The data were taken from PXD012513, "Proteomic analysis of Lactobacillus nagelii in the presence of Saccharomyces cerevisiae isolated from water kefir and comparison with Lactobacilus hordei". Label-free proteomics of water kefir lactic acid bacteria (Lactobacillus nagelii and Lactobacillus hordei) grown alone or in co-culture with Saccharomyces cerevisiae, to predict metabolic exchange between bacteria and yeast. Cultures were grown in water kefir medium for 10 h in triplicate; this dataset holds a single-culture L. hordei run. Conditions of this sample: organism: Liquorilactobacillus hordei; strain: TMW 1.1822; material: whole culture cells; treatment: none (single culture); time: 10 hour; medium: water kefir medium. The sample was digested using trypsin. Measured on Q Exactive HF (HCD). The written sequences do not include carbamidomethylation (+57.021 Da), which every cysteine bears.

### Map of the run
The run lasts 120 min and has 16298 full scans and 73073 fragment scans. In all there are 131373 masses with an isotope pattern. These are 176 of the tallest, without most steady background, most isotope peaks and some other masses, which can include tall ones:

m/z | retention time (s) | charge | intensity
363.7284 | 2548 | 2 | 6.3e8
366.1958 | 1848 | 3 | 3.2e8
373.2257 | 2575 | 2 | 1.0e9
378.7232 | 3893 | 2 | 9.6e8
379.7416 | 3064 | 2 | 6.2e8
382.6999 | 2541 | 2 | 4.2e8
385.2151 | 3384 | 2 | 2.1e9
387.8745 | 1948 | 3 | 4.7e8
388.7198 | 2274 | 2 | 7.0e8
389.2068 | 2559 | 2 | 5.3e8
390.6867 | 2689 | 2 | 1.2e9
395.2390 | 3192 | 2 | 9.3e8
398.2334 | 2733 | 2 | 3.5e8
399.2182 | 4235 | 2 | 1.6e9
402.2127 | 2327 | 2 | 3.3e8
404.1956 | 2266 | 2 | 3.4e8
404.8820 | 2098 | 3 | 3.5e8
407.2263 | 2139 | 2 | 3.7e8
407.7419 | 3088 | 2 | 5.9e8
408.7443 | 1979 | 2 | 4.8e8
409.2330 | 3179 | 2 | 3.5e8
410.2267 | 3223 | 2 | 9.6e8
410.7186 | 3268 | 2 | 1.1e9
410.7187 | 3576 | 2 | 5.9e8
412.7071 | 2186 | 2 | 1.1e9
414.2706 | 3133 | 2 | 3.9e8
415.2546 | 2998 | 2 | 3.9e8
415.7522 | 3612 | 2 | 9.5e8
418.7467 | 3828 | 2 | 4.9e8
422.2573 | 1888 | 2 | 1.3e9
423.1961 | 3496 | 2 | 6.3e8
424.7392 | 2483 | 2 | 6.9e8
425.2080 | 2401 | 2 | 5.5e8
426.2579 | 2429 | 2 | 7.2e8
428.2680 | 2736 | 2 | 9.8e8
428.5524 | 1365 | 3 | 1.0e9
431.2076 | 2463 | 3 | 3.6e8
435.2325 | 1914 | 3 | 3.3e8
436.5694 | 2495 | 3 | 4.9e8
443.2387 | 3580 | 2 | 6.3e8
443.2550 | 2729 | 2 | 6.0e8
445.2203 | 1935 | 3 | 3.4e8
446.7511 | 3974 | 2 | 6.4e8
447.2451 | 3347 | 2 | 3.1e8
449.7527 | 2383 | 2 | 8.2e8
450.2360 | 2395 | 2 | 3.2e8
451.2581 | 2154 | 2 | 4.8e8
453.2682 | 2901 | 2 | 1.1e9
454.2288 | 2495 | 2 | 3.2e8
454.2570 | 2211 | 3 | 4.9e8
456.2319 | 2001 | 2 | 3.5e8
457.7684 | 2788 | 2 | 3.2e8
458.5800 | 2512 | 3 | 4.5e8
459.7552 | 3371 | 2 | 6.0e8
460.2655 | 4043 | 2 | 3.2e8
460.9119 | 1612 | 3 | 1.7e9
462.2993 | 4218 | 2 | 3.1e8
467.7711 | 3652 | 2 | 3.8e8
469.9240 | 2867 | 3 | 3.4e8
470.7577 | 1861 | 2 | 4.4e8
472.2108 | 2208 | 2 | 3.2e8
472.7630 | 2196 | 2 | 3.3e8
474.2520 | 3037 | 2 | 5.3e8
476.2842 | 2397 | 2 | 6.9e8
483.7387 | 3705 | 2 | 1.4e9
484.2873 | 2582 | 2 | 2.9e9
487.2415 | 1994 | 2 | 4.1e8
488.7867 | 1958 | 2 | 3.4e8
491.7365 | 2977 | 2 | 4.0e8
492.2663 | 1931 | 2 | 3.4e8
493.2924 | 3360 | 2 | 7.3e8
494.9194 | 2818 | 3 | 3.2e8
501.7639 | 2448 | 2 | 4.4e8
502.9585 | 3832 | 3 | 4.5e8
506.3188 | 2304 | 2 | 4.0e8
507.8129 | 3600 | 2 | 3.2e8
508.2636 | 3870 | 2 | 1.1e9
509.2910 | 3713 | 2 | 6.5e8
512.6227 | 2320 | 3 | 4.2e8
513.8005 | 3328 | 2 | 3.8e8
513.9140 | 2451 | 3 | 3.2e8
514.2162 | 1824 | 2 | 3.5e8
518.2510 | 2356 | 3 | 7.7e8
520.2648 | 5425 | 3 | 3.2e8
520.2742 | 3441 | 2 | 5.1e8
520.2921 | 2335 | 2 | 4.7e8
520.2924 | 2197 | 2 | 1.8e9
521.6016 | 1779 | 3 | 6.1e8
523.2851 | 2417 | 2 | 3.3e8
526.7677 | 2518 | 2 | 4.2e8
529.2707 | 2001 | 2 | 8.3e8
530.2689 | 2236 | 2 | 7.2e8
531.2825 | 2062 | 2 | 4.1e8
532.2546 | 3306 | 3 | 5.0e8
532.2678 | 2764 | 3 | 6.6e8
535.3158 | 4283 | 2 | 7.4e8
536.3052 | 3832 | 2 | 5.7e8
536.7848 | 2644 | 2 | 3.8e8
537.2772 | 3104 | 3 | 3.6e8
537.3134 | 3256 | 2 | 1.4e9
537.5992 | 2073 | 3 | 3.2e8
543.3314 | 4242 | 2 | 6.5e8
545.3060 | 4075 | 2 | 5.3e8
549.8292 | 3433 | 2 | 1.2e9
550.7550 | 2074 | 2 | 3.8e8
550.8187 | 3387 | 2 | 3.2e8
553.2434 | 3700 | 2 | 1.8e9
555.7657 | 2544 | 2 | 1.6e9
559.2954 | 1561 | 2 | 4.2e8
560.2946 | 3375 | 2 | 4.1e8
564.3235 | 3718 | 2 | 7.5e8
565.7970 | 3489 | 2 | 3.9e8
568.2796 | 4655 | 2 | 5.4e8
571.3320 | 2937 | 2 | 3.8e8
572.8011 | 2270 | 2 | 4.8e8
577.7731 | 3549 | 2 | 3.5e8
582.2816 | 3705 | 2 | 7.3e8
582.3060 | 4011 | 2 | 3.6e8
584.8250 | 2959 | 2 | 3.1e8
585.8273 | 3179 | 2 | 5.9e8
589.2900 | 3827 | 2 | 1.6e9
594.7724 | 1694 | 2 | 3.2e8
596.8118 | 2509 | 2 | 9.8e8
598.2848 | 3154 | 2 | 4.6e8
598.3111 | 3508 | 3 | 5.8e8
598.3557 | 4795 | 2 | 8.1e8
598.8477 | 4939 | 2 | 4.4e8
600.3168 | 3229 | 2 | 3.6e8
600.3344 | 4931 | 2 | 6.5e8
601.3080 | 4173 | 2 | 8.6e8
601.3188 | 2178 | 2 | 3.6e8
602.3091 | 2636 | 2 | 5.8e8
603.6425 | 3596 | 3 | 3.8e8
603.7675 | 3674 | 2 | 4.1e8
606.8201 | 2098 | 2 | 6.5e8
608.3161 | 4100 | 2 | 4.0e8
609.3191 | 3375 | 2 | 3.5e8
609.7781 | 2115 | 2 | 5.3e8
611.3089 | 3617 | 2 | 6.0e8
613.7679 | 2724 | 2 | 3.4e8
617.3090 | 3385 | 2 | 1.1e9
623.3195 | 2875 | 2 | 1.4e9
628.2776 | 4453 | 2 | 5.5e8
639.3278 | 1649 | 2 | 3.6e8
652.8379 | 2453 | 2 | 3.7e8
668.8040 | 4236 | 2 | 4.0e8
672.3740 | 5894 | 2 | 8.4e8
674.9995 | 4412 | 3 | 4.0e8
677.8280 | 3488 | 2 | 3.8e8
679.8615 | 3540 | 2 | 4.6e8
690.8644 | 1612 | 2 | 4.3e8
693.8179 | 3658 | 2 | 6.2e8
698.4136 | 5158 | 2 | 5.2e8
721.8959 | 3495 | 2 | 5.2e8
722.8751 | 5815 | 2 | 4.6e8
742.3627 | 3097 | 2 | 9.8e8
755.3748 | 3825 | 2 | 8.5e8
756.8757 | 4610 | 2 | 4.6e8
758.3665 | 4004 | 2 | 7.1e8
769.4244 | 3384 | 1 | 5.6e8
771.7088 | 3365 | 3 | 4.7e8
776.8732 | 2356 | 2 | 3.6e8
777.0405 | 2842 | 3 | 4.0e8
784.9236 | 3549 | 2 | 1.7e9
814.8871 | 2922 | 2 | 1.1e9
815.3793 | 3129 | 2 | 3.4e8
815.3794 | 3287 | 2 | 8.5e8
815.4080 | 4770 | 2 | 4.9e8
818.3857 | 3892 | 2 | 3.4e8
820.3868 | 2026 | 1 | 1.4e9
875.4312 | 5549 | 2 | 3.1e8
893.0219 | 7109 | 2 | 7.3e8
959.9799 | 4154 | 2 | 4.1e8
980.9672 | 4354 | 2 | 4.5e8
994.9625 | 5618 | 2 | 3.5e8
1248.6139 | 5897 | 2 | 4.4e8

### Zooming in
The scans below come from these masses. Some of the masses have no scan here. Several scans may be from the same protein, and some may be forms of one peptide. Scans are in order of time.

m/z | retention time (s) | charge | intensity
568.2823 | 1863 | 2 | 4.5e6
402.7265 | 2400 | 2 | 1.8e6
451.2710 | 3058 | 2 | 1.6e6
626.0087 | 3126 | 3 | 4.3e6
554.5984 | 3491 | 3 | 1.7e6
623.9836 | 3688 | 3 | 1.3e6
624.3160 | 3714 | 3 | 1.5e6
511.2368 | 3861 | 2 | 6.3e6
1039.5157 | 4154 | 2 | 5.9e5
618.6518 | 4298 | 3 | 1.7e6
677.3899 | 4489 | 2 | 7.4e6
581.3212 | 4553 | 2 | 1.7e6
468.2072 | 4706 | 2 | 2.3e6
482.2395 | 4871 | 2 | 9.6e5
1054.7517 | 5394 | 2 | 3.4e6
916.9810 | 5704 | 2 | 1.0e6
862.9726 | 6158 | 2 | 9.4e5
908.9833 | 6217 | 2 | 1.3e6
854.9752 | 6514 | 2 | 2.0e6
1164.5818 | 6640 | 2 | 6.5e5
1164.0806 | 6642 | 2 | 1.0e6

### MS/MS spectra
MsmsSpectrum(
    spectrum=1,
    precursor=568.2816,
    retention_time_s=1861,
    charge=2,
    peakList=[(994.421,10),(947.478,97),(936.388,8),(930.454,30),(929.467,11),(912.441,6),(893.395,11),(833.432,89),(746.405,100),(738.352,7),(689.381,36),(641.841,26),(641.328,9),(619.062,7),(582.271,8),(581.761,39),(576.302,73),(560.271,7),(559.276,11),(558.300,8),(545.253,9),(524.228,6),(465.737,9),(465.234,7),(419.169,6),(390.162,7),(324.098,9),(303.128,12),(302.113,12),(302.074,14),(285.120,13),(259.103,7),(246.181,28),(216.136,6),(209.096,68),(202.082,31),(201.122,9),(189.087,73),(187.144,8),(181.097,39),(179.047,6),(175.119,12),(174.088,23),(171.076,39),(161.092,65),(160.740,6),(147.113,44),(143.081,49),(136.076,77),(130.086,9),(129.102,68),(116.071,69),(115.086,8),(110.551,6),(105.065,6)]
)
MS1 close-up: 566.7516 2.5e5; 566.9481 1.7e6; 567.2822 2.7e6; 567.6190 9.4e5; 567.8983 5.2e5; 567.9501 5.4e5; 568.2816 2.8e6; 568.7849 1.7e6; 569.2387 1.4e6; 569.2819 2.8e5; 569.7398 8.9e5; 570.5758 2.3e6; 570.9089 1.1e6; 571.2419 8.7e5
Fragment assignments:
* 147.113 = y1
* 246.181 = y2
* 576.302 = y5
* 689.381 = y6
* 746.405 = y7
* 833.432 = y8
* 947.478 = y9
* 189.087 = b2
* 303.128 = b3
* 390.162 = b4
* 560.271 = b6
* 129.102 = y1-H2O
* 130.086 = y1-NH3
* 929.467 = y9-H2O
* 930.454 = y9-NH3
* 465.234 = y9-H2O 2+
* 465.737 = y9-NH3 2+
* 171.076 = b2-H2O
* 285.120 = b3-H2O
* 161.092 = a2
* 559.276 = parent-H2O 2+
* 174.088 = internal-NS-CO
* 201.122 = internal-LS
* 202.082 = internal-NS
* 259.103 = internal-NSG
Sequence: STNSGLSNEVK
Estimated confidence: 0.99
Alternatives: none close
From: Penicillin-binding protein (BSQ49_07500, A0A3S6QQS6, Liquorilactobacillus hordei)

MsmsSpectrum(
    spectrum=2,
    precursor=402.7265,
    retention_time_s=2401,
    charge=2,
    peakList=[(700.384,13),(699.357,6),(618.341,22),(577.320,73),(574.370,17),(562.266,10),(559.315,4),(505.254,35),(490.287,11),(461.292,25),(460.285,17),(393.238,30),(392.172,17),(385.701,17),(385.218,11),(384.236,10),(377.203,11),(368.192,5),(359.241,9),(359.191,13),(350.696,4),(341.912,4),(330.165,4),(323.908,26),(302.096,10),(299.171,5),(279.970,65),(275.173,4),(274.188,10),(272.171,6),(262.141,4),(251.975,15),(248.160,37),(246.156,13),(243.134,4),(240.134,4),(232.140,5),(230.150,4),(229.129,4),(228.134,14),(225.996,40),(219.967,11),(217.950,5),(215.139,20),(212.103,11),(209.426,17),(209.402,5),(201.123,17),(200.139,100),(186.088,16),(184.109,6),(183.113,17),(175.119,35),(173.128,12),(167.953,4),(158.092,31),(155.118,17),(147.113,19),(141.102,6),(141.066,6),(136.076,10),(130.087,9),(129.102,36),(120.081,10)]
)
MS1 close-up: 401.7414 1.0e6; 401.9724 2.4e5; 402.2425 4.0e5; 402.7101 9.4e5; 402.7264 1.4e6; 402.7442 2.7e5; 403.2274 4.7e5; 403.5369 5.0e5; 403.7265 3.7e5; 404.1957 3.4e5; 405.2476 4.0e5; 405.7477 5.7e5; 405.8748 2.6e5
Fragment assignments:
* 147.113 = y1
* 248.160 = y2
* 377.203 = y3
* 490.287 = y4
* 577.320 = y5
* 228.134 = b2
* 129.102 = y1-H2O
* 130.087 = y1-NH3
* 230.150 = y2-H2O
* 359.191 = y3-H2O
* 200.139 = a2
* 330.165 = internal-SLE
Sequence: NISLETK
Estimated confidence: 0.85
Alternatives: none close
From: Penicillin-binding protein (BSQ49_07500, A0A3S6QQS6, Liquorilactobacillus hordei)

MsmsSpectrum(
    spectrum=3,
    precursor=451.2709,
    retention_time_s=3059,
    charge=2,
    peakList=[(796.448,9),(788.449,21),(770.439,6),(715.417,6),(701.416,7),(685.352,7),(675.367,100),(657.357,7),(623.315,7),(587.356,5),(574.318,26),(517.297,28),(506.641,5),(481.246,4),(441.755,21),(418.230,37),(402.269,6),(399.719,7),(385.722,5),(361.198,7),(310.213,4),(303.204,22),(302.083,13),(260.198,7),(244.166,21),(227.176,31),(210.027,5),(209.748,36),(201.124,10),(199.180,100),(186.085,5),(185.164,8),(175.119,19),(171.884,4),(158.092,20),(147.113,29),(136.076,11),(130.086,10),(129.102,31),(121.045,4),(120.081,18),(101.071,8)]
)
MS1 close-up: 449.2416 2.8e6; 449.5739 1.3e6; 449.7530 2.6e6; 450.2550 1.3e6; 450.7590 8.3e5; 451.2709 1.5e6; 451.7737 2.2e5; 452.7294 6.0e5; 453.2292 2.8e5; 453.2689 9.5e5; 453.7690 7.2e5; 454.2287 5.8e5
Fragment assignments:
* 147.113 = y1
* 303.204 = y3
* 418.230 = y4
* 517.297 = y5
* 574.318 = y6
* 675.367 = y7
* 788.449 = y8
* 227.176 = b2
* 129.102 = y1-H2O
* 130.086 = y1-NH3
* 657.357 = y7-H2O
* 770.439 = y8-H2O
* 385.722 = y8-H2O 2+
* 310.213 = b3-H2O
* 199.180 = a2
Sequence: LLTGVN[Deamidated]GVK
Estimated confidence: 0.99
Alternatives: none close
From: Penicillin-binding protein (BSQ49_07500, A0A3S6QQS6, Liquorilactobacillus hordei)

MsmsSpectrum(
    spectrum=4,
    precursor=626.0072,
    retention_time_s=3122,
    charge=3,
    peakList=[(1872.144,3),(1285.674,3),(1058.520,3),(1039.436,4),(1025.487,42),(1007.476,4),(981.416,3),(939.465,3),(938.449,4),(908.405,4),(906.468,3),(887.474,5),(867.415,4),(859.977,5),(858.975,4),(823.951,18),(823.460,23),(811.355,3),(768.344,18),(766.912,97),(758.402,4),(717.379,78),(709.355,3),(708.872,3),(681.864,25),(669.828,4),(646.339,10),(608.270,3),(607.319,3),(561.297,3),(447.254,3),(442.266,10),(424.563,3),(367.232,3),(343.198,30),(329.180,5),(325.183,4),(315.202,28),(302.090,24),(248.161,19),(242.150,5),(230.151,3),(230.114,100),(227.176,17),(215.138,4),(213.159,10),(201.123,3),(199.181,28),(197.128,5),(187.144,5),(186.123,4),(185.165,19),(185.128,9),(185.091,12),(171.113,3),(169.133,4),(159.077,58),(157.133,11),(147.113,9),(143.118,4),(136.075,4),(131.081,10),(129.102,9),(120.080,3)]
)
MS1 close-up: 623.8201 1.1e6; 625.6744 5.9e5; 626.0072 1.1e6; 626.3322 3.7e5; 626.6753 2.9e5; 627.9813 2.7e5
Fragment assignments:
* 147.113 = y1
* 248.161 = y2
* 447.254 = y4
* 561.297 = y5
* 906.468 = y8
* 646.339 = y11 2+
* 681.864 = y12 2+
* 717.379 = y13 2+
* 766.912 = y14 2+
* 823.460 = y15 2+
* 858.975 = y16 2+
* 159.077 = b2
* 230.114 = b3
* 343.198 = b4
* 442.266 = b5
* 129.102 = y1-H2O
* 230.151 = y2-H2O
* 708.872 = y13-NH3 2+
* 758.402 = y14-NH3 2+
* 325.183 = b4-H2O
* 131.081 = a2
* 315.202 = a4
* 143.118 = internal-VA-CO
* 157.133 = internal-AI-CO
* 171.113 = internal-VA
* 185.128 = internal-AI
* 185.165 = internal-IV-CO
* 213.159 = internal-IV
* 242.150 = internal-GAI
* 120.080 = F immonium
Sequence: TGAIVAATQRPTFNAQTK via the M+1 peak
Estimated confidence: 0.99
Alternatives: none close
From: Penicillin-binding protein (BSQ49_07500, A0A3S6QQS6, Liquorilactobacillus hordei)

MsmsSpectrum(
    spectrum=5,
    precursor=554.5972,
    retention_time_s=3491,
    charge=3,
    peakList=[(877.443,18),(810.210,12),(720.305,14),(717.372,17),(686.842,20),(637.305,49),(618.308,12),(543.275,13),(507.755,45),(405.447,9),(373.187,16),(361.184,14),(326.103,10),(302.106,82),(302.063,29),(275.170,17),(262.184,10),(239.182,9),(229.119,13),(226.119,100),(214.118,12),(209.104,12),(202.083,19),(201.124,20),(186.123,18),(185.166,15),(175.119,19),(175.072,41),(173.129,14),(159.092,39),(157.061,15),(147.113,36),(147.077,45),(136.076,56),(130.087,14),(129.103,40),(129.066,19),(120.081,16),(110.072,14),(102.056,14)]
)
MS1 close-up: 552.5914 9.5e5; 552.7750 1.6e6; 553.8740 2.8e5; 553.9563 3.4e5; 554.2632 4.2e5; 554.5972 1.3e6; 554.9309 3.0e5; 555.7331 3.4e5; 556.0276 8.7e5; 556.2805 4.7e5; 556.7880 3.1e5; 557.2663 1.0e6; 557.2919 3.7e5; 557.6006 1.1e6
Fragment assignments:
* 147.113 = y1
* 275.170 = y3
* 877.443 = y8
* 507.755 = y9 2+
* 543.275 = y10 2+
* 637.305 = y12 2+
* 686.842 = y13 2+
* 175.072 = b2
* 129.103 = y1-H2O
* 130.087 = y1-NH3
* 201.124 = y2-NH3
* 157.061 = b2-H2O
* 147.077 = a2
* 102.056 = E immonium
* 110.072 = H immonium
Sequence: SSNVGMAHLEQTMGAK via the M+1 peak
Estimated confidence: 0.98
Alternatives: none close
From: Penicillin-binding protein (BSQ49_07500, A0A3S6QQS6, Liquorilactobacillus hordei)

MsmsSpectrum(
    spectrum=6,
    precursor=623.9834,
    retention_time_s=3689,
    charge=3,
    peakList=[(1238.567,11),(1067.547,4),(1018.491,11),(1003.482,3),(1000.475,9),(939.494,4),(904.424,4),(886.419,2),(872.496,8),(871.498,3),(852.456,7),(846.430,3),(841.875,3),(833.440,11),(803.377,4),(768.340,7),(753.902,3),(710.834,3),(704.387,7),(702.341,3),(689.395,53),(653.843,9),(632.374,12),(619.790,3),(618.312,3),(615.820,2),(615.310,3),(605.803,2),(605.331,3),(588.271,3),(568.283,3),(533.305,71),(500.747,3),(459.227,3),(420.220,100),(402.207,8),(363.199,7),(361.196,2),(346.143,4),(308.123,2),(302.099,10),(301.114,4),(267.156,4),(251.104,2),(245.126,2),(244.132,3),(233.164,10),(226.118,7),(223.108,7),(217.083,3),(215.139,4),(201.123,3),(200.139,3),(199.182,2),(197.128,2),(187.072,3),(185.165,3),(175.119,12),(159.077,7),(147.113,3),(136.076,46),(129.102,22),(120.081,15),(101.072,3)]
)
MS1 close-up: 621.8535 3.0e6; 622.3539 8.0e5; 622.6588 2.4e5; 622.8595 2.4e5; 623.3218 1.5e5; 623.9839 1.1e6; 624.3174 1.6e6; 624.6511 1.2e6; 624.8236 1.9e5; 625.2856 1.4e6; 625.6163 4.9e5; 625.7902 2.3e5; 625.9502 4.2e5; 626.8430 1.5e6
Fragment assignments:
* 175.119 = y1
* 363.199 = y3
* 420.220 = y4
* 533.305 = y5
* 267.156 = y5 2+
* 632.374 = y6
* 689.395 = y7
* 852.456 = y8
* 939.494 = y9
* 1067.547 = y11
* 244.132 = b2
* 402.207 = b7 2+
* 1018.491 = b10
* 1238.567 = b12
* 619.790 = b12 2+
* 245.126 = y2-NH3
* 226.118 = b2-H2O
* 1000.475 = b10-H2O
* 500.747 = b10-H2O 2+
* 618.312 = parent-NH3 3+
* 159.077 = internal-TG
* 197.128 = internal-IT-H2O
* 215.139 = internal-IT
* 223.108 = internal-SY-CO
* 251.104 = internal-SY
* 308.123 = internal-SYG
* 346.143 = internal-PTM[Oxidation]
* 459.227 = internal-PTM[Oxidation]I
* 136.076 = Y immonium
Sequence: DKPTM[Oxidation]ITGASYGVLGTSR
Estimated confidence: 0.98
Alternatives: none close
From: NADPH-dependent FMN reductase (BSQ49_01195, A0A3S6QLZ1, Liquorilactobacillus hordei)

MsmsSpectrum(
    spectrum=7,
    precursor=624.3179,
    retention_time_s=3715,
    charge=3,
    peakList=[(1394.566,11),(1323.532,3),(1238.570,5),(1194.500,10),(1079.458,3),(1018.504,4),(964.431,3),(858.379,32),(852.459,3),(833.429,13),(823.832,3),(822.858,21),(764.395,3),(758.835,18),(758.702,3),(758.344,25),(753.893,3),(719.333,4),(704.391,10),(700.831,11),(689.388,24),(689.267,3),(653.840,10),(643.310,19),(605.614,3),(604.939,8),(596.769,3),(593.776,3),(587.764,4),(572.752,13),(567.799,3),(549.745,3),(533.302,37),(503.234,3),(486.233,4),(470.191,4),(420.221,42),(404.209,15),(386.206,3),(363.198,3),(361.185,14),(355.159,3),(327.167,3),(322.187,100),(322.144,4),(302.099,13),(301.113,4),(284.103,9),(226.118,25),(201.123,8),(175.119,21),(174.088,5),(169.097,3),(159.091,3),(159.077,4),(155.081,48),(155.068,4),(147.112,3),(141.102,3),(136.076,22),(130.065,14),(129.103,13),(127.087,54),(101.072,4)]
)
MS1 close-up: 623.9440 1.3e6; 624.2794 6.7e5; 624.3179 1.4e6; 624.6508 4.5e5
Fragment assignments:
* 175.119 = y1
* 363.198 = y3
* 420.221 = y4
* 533.302 = y5
* 689.388 = y7
* 852.459 = y8
* 1018.504 = b10
* 1238.570 = b12
* 226.118 = b2-H2O
* 136.076 = Y immonium
Sequence: DKPTM[Oxidation]ITGASYGVLGTSR via the M+1 peak
Estimated confidence: 0.85
Alternatives: none close
From: NADPH-dependent FMN reductase (BSQ49_01195, A0A3S6QLZ1, Liquorilactobacillus hordei)

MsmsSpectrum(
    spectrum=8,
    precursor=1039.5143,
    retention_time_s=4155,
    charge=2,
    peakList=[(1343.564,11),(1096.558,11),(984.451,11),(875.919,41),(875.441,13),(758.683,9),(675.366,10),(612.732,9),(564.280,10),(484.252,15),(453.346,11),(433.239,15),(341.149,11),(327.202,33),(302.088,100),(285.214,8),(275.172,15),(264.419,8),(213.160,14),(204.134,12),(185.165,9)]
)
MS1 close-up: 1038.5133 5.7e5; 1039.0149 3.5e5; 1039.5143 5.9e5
Fragment assignments:
* 204.134 = y2
* 275.172 = y3
* 433.239 = y5
* 675.366 = y7
* 875.919 = y16 2+
* 213.160 = b2
* 327.202 = b3
* 185.165 = a2
Sequence: VLNPEN[Deamidated]QDTYQVELGTAGK via the M+1 peak
Estimated confidence: 0.50
Alternatives: VLNPENQDTYQVELGTAGK via the M+2 peak - 0.20; VLNPENQ[Deamidated]DTYQVELGTAGK via the M+1 peak - 0.10; VLNPENQDTYQ[Deamidated]VELGTAGK via the M+1 peak - 0.10
Deamidation and a 13C precursor both add about 1 Da.
From: Penicillin-binding protein (BSQ49_07500, A0A3S6QQS6, Liquorilactobacillus hordei)

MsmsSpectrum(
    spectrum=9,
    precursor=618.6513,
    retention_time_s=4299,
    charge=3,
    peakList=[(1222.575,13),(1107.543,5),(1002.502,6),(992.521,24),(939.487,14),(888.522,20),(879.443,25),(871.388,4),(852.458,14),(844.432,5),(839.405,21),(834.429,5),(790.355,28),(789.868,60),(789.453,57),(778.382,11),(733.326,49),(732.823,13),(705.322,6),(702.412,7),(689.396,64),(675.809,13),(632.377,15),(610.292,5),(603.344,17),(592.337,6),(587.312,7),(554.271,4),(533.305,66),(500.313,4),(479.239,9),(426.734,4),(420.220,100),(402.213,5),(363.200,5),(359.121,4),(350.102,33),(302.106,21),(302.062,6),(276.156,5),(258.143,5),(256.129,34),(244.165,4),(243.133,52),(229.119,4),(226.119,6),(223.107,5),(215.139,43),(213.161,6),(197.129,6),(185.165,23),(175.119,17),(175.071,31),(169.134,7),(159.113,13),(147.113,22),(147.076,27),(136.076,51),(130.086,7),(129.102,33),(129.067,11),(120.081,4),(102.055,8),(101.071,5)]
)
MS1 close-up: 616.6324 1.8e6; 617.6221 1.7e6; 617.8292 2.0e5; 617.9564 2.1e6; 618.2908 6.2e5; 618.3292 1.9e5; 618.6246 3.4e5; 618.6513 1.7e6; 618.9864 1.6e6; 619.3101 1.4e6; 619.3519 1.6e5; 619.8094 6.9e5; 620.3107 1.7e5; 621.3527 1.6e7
Relative to scan 6, this peptide measures about 16.00 Da lighter. Recurring here: that scan's y1, y3, y4, y5, y6, y7, y8 and y9. Moved by the same mass: scan 6's b10 to 1002.502, b12 to 1222.575.
Fragment assignments:
* 175.119 = y1
* 363.200 = y3
* 420.220 = y4
* 533.305 = y5
* 632.377 = y6
* 689.396 = y7
* 852.458 = y8
* 426.734 = y8 2+
* 939.487 = y9
* 844.432 = b8
* 1002.502 = b10
* 1222.575 = b12
* 402.213 = y4-H2O
* 992.521 = y10-H2O
* 226.119 = b2-H2O
* 136.076 = Y immonium
Sequence: DKPTMITGASYGVLGTSR
Estimated confidence: 0.99
Alternatives: none close
From: NADPH-dependent FMN reductase (BSQ49_01195, A0A3S6QLZ1, Liquorilactobacillus hordei)

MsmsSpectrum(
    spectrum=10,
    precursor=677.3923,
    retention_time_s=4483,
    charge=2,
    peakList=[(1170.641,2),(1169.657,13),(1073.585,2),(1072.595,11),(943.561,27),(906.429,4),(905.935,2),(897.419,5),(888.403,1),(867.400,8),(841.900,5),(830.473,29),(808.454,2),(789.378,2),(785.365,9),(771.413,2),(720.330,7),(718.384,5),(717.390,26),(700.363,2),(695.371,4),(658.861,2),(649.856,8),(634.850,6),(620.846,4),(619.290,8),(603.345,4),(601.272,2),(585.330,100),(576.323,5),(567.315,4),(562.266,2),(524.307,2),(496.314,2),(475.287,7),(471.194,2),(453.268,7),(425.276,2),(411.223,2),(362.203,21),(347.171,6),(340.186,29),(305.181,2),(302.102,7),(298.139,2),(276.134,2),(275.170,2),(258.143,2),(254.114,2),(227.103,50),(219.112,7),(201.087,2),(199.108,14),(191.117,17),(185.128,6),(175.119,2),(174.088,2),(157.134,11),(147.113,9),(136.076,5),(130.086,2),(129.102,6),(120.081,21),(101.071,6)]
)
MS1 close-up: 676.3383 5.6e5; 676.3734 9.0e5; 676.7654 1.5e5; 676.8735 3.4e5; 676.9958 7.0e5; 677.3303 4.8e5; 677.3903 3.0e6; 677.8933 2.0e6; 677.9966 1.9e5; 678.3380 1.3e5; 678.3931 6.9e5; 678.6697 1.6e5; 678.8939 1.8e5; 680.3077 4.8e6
Fragment assignments:
* 147.113 = y1
* 275.170 = y2
* 362.203 = y3
* 475.287 = y4
* 603.345 = y5
* 717.390 = y6
* 830.473 = y7
* 943.561 = y8
* 1072.595 = y9
* 1169.657 = y10
* 585.330 = y10 2+
* 620.846 = y11 2+
* 185.128 = b2
* 411.223 = b4
* 524.307 = b5
* 129.102 = y1-H2O
* 130.086 = y1-NH3
* 258.143 = y2-NH3
* 700.363 = y6-NH3
* 576.323 = y10-H2O 2+
* 157.134 = a2
* 496.314 = a5
* 199.108 = internal-PE-CO
* 227.103 = internal-PE
* 298.139 = internal-APE
* 340.186 = internal-PEI
* 453.268 = internal-PEII
* 567.315 = internal-PEIIN
* 695.371 = internal-PEIINQ
* 101.071 = Q immonium
Sequence: LAPEIINQISQK
Estimated confidence: 0.99
Alternatives: none close
From: NADPH-dependent FMN reductase (BSQ49_01195, A0A3S6QLZ1, Liquorilactobacillus hordei)

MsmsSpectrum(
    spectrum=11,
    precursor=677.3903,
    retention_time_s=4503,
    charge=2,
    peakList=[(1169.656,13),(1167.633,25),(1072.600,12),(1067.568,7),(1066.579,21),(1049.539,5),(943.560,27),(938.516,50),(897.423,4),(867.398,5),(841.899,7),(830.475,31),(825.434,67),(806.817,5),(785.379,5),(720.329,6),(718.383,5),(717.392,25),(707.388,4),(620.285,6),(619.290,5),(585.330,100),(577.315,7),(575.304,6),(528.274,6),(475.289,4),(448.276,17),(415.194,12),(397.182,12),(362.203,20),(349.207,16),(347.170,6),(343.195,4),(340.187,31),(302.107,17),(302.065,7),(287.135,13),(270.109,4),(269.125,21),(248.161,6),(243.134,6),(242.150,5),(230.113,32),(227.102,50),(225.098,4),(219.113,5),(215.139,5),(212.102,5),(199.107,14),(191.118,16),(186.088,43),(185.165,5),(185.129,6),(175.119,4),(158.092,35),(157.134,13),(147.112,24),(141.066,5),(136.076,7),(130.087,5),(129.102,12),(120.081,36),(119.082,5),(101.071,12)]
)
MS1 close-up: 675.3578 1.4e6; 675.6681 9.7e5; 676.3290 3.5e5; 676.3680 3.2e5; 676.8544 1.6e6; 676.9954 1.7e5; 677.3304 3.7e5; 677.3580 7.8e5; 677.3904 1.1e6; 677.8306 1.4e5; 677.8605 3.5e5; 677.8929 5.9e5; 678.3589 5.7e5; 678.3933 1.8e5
The same precursor as scan 10 and at about the same time. Shared peaks include that scan's y3, y4, y6, y7, y8, y9, y10 and y10 2+.
Fragment assignments:
* 147.112 = y1
* 362.203 = y3
* 475.289 = y4
* 717.392 = y6
* 830.475 = y7
* 943.560 = y8
* 1072.600 = y9
* 1169.656 = y10
* 585.330 = y10 2+
* 185.129 = b2
* 129.102 = y1-H2O
* 130.087 = y1-NH3
* 157.134 = a2
* 340.187 = internal-PEI
* 101.071 = Q immonium
Sequence: LAPEIINQISQK
Estimated confidence: 0.99
Alternatives: none close
From: NADPH-dependent FMN reductase (BSQ49_01195, A0A3S6QLZ1, Liquorilactobacillus hordei)
Probably mixed in: NATQIFTEVTTK/2 at m/z 676.86, with b2 186.088, y2 248.161, b3 287.135, y3 349.207, b4 415.194, y4 448.276, y7 825.434, y8 938.516, y9 1066.579, y10 1167.633

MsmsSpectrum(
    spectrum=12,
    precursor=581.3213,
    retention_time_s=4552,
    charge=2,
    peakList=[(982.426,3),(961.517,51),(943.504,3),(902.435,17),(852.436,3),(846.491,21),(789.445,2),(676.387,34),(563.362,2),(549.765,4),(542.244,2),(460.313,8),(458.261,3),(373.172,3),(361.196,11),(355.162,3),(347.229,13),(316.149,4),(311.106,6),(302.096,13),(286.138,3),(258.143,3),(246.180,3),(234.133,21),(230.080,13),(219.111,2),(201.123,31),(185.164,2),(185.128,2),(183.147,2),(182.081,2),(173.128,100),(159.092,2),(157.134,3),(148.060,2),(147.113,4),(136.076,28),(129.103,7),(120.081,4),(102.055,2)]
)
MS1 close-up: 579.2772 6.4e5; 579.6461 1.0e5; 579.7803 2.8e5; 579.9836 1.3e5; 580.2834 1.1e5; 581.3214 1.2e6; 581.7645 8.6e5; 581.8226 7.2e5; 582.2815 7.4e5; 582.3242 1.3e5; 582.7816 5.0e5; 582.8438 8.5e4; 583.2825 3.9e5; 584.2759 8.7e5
Fragment assignments:
* 147.113 = y1
* 246.180 = y2
* 347.229 = y3
* 460.313 = y4
* 676.387 = y6
* 846.491 = y8
* 961.517 = y9
* 201.123 = b2
* 316.149 = b3
* 373.172 = b4
* 129.103 = y1-H2O
* 943.504 = y9-H2O
* 355.162 = b4-H2O
* 173.128 = a2
* 286.138 = internal-LDG
Sequence: SLDGITDITVK
Estimated confidence: 0.99
Alternatives: none close
From: Penicillin-binding protein (BSQ49_07500, A0A3S6QQS6, Liquorilactobacillus hordei)

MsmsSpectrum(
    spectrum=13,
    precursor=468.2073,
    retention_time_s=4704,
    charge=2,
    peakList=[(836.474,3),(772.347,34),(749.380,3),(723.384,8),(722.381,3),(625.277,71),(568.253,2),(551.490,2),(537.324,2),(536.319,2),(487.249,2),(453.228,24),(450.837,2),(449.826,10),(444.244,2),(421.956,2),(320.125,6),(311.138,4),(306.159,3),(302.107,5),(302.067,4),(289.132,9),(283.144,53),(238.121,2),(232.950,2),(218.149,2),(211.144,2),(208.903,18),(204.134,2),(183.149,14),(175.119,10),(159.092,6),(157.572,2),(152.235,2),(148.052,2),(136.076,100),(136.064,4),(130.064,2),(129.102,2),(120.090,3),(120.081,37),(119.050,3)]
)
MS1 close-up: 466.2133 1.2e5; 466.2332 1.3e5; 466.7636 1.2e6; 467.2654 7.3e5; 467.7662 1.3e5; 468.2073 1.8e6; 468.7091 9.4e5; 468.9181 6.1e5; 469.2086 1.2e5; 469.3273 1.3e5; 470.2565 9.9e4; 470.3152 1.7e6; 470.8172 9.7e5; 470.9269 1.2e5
Fragment assignments:
* 175.119 = y1
* 306.159 = y2
* 453.228 = y3
* 568.253 = y4
* 625.277 = y5
* 772.347 = y6
* 311.138 = b2
* 289.132 = y2-NH3
* 283.144 = a2
* 320.125 = internal-FGD
* 120.081 = F immonium
* 136.076 = Y immonium
Sequence: YFGDFMR
Estimated confidence: 0.99
Alternatives: none close
From: NADPH-dependent FMN reductase (BSQ49_01195, A0A3S6QLZ1, Liquorilactobacillus hordei)

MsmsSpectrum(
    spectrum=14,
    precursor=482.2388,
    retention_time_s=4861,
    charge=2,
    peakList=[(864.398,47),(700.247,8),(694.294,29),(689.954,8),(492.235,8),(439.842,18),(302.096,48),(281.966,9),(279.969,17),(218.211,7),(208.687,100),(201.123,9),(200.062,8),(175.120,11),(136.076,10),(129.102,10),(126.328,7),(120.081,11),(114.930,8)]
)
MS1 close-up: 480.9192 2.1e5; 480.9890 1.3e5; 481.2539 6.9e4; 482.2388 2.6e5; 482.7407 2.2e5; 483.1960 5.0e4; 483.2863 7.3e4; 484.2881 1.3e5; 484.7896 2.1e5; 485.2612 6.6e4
Fragment assignments:
* 175.120 = y1
* 492.235 = y3
* 694.294 = y5
* 864.398 = y7
* 129.102 = a2
Sequence: VGLSDMWR
Estimated confidence: 0.80
Alternatives: none close
From: Penicillin-binding protein (BSQ49_07500, A0A3S6QQS6, Liquorilactobacillus hordei), if the peptide is right

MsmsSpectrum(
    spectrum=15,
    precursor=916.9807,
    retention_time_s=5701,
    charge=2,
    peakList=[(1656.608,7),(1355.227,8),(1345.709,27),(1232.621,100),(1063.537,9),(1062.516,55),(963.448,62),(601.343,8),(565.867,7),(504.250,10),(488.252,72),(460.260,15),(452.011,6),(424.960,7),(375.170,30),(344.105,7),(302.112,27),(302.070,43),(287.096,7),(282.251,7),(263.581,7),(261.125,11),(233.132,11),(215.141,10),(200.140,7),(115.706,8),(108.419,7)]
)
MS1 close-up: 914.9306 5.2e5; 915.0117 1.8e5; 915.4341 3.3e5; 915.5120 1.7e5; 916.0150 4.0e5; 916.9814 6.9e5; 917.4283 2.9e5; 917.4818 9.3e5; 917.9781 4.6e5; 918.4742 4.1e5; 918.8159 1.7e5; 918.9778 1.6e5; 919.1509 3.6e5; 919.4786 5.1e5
Fragment assignments:
* 963.448 = y10
* 1062.516 = y11
* 1232.621 = y13
* 1345.709 = y14
* 261.125 = b2
* 375.170 = b3
* 488.252 = b4
* 601.343 = b5
* 233.132 = a2
* 460.260 = a4
Sequence: M[Oxidation]INLIGIVGTGAAESTNR
Estimated confidence: 0.90
Alternatives: none close
From: NADPH-dependent FMN reductase (BSQ49_01195, A0A3S6QLZ1, Liquorilactobacillus hordei)

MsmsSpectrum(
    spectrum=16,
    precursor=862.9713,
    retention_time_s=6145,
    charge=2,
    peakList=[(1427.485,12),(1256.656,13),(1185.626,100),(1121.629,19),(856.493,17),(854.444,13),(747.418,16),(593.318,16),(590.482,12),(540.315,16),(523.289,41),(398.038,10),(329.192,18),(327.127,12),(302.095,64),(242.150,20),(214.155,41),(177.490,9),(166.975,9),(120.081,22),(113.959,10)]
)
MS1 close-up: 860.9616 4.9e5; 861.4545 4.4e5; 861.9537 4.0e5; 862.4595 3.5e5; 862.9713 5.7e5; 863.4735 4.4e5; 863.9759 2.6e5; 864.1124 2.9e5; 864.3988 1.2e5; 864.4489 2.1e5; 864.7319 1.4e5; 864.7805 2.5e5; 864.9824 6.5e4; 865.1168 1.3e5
Fragment assignments:
* 329.192 = y3
* 1185.626 = y11
* 593.318 = y11 2+
* 1256.656 = y12
* 242.150 = b2
* 540.315 = b5
* 1121.629 = y11-CH4SO
* 523.289 = b5-NH3
* 214.155 = a2
Sequence: QILNAPELSGLLM[Oxidation]PGR
Estimated confidence: 0.90
Alternatives: none close
From: NADPH-dependent FMN reductase (BSQ49_01195, A0A3S6QLZ1, Liquorilactobacillus hordei)

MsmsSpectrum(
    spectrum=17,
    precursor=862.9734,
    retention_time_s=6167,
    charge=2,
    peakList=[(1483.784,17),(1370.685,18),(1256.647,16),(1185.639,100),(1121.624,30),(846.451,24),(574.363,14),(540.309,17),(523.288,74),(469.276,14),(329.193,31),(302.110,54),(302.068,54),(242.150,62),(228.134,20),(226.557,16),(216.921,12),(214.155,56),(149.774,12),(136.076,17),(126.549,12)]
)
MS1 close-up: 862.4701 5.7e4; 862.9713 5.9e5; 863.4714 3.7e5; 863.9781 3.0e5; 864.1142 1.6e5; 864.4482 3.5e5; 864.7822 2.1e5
Same precursor as scan 16 and at about the same time. Shared peaks include that scan's b2, b5, y3, y11 and y12.
Fragment assignments:
* 329.193 = y3
* 846.451 = y8
* 1185.639 = y11
* 1256.647 = y12
* 1370.685 = y13
* 1483.784 = y14
* 242.150 = b2
* 469.276 = b4
* 540.309 = b5
* 1121.624 = y11-CH4SO
* 523.288 = b5-NH3
* 214.155 = a2
* 228.134 = internal-LN
Sequence: QILNAPELSGLLM[Oxidation]PGR
Estimated confidence: 0.90
Alternatives: none close
From: NADPH-dependent FMN reductase (BSQ49_01195, A0A3S6QLZ1, Liquorilactobacillus hordei)

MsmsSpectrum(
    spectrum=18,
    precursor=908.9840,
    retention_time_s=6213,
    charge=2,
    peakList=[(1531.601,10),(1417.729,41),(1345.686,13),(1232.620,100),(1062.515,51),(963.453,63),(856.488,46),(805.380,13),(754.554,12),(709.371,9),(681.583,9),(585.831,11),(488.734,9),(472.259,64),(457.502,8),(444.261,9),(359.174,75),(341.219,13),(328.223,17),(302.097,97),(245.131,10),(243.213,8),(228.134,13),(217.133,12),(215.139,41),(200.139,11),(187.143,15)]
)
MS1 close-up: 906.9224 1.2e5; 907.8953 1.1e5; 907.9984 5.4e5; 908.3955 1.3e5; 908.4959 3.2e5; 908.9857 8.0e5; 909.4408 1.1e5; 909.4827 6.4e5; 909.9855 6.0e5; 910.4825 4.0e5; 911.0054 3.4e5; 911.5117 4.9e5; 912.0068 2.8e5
Against scan 15, the neutral mass is about 15.99 Da lighter. The peaks in common include scan 15's y10, y11 and y13. Moved by the same mass: that scan's b2 to 245.131, b3 to 359.174, b4 to 472.259.
Fragment assignments:
* 805.380 = y8
* 963.453 = y10
* 1062.515 = y11
* 1232.620 = y13
* 245.131 = b2
* 359.174 = b3
* 472.259 = b4
* 217.133 = a2
* 444.261 = a4
* 200.139 = internal-IN-CO
* 228.134 = internal-IN
* 341.219 = internal-INL
Sequence: MINLIGIVGTGAAESTNR
Estimated confidence: 0.90
Alternatives: none close
From: NADPH-dependent FMN reductase (BSQ49_01195, A0A3S6QLZ1, Liquorilactobacillus hordei)

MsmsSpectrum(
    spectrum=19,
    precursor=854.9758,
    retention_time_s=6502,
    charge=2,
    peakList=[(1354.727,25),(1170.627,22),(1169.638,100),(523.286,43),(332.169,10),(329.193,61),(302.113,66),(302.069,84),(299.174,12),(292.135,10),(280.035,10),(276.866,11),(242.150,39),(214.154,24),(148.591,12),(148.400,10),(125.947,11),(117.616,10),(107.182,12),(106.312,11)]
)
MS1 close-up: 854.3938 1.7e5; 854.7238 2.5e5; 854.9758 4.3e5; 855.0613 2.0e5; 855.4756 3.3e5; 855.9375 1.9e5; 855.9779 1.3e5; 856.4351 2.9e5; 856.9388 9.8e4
Compared with scan 16, this peptide measures about 15.99 Da lighter. Shared peaks include scan 16's b2 and y3. Moved by the same mass: scan 16's y11 to 1169.638.
Fragment assignments:
* 329.193 = y3
* 1169.638 = y11
* 1354.727 = y13
* 242.150 = b2
* 523.286 = b5-NH3
* 214.154 = a2
Sequence: QILNAPELSGLLMPGR
Estimated confidence: 0.90
Alternatives: none close
From: NADPH-dependent FMN reductase (BSQ49_01195, A0A3S6QLZ1, Liquorilactobacillus hordei)

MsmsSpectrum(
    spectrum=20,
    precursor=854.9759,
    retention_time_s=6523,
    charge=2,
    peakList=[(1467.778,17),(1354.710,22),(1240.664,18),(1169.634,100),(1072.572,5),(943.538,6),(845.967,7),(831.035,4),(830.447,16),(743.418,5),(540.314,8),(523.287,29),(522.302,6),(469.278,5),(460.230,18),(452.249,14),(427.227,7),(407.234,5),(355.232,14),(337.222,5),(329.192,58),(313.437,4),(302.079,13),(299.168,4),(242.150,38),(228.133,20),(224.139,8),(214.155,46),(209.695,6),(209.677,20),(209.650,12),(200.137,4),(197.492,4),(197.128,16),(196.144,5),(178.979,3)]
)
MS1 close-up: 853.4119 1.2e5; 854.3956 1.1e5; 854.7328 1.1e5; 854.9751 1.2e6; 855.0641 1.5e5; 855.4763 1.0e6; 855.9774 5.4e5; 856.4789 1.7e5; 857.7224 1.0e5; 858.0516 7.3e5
Same precursor as scan 19 and at about the same time. Shared peaks include scan 19's b2, y3, y11 and y13.
Fragment assignments:
* 329.192 = y3
* 460.230 = y4
* 743.418 = y7
* 830.447 = y8
* 943.538 = y9
* 1072.572 = y10
* 1169.634 = y11
* 1240.664 = y12
* 1354.710 = y13
* 1467.778 = y14
* 242.150 = b2
* 355.232 = b3
* 469.278 = b4
* 540.314 = b5
* 224.139 = b2-H2O
* 337.222 = b3-H2O
* 452.249 = b4-NH3
* 522.302 = b5-H2O
* 523.287 = b5-NH3
* 214.155 = a2
* 845.967 = parent-H2O 2+
* 200.137 = internal-LN-CO
* 228.133 = internal-LN
* 299.168 = internal-LNA
Sequence: QILNAPELSGLLMPGR
Estimated confidence: 0.99
Alternatives: none close
From: NADPH-dependent FMN reductase (BSQ49_01195, A0A3S6QLZ1, Liquorilactobacillus hordei)

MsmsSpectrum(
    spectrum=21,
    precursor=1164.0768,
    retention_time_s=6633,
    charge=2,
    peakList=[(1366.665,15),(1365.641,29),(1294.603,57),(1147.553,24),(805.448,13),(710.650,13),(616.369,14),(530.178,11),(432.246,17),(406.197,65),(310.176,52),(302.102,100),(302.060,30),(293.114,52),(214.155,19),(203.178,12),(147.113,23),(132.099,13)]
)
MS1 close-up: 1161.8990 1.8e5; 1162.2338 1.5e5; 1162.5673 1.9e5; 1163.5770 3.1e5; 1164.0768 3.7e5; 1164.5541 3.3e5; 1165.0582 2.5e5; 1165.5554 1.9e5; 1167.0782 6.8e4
Fragment assignments:
* 147.113 = y1
* 432.246 = y4
* 616.369 = y6
* 1147.553 = y11
* 1365.641 = y13
* 293.114 = b2
* 406.197 = b3
Sequence: EYLLGGSLQAFTDEGELADVAK via the M+1 peak
Estimated confidence: 0.90
Alternatives: none close
From: NADPH-dependent FMN reductase (BSQ49_01195, A0A3S6QLZ1, Liquorilactobacillus hordei)

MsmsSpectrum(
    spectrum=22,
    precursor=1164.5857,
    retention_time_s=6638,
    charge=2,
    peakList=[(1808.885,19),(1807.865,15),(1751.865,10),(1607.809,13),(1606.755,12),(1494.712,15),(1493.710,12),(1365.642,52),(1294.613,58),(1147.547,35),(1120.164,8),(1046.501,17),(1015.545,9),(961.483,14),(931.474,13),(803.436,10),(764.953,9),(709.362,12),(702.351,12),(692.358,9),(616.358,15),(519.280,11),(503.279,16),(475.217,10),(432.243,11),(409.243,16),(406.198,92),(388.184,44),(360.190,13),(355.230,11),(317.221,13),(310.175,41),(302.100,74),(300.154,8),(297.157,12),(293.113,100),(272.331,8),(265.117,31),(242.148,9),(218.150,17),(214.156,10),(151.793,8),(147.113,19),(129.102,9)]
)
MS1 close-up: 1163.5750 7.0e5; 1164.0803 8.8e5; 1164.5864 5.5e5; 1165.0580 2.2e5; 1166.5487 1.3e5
Fragment assignments:
* 147.113 = y1
* 218.150 = y2
* 317.221 = y3
* 432.243 = y4
* 503.279 = y5
* 616.358 = y6
* 931.474 = y9
* 1046.501 = y10
* 1147.547 = y11
* 1294.613 = y12
* 1365.642 = y13
* 1493.710 = y14
* 1807.865 = y18
* 293.113 = b2
* 406.198 = b3
* 519.280 = b4
* 129.102 = y1-H2O
* 388.184 = b3-H2O
* 702.351 = b7-H2O
* 265.117 = a2
* 214.156 = internal-LQ-CO
* 242.148 = internal-LQ
* 300.154 = internal-GEL
* 302.100 = internal-DEG
* 1494.712 = y14 M+1
Sequence: EYLLGGSLQAFTDEGELADVAK via the M+2 peak
Estimated confidence: 0.99
Alternatives: none close
From: NADPH-dependent FMN reductase (BSQ49_01195, A0A3S6QLZ1, Liquorilactobacillus hordei)

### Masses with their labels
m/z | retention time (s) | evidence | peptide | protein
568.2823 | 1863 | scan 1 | STNSGLSNEVK | Penicillin-binding protein (A0A3S6QQS6)
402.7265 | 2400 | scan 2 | NISLETK | Penicillin-binding protein (A0A3S6QQS6)
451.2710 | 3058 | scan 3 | LLTGVN[Deamidated]GVK | Penicillin-binding protein (A0A3S6QQS6)
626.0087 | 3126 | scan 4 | TGAIVAATQRPTFNAQTK via the M+1 peak | Penicillin-binding protein (A0A3S6QQS6)
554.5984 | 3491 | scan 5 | SSNVGMAHLEQTMGAK via the M+1 peak | Penicillin-binding protein (A0A3S6QQS6)
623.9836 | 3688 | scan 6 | DKPTM[Oxidation]ITGASYGVLGTSR | NADPH-dependent FMN reductase (A0A3S6QLZ1)
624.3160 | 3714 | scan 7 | DKPTM[Oxidation]ITGASYGVLGTSR via the M+1 peak | NADPH-dependent FMN reductase (A0A3S6QLZ1)
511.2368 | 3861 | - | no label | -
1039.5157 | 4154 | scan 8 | VLNPEN[Deamidated]QDTYQVELGTAGK via the M+1 peak (uncertain) | Penicillin-binding protein (A0A3S6QQS6)
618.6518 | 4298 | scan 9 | DKPTMITGASYGVLGTSR | NADPH-dependent FMN reductase (A0A3S6QLZ1)
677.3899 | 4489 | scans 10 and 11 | LAPEIINQISQK | NADPH-dependent FMN reductase (A0A3S6QLZ1)
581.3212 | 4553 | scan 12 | SLDGITDITVK | Penicillin-binding protein (A0A3S6QQS6)
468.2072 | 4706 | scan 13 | YFGDFMR | NADPH-dependent FMN reductase (A0A3S6QLZ1)
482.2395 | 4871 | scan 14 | VGLSDMWR (uncertain) | Penicillin-binding protein (A0A3S6QQS6), if the peptide is right
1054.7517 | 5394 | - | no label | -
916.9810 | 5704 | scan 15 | M[Oxidation]INLIGIVGTGAAESTNR | NADPH-dependent FMN reductase (A0A3S6QLZ1)
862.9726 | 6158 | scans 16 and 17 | QILNAPELSGLLM[Oxidation]PGR | NADPH-dependent FMN reductase (A0A3S6QLZ1)
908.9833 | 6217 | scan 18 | MINLIGIVGTGAAESTNR | NADPH-dependent FMN reductase (A0A3S6QLZ1)
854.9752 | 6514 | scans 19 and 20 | QILNAPELSGLLMPGR | NADPH-dependent FMN reductase (A0A3S6QLZ1)
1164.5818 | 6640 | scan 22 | EYLLGGSLQAFTDEGELADVAK via the M+2 peak | NADPH-dependent FMN reductase (A0A3S6QLZ1)
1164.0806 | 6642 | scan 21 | EYLLGGSLQAFTDEGELADVAK via the M+1 peak | NADPH-dependent FMN reductase (A0A3S6QLZ1)

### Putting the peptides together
- Scans 1, 2, 3, 4, 5, 8 and 12: 7 peptides of Penicillin-binding protein (BSQ49_07500, A0A3S6QQS6, Liquorilactobacillus hordei). These scans cover residues 134-159, 213-221, 285-302, 376-391, 405-415 and 703-713 of its 715 residues. Scan 14 may belong here too.
- Scans 6, 7, 9, 10, 11, 13, 15, 16, 17, 18, 19, 20, 21 and 22: 6 peptides of NADPH-dependent FMN reductase (BSQ49_01195, A0A3S6QLZ1, Liquorilactobacillus hordei). These scans cover residues 1-18, 52-63, 101-118, 125-162 and 169-175 of its 181 residues.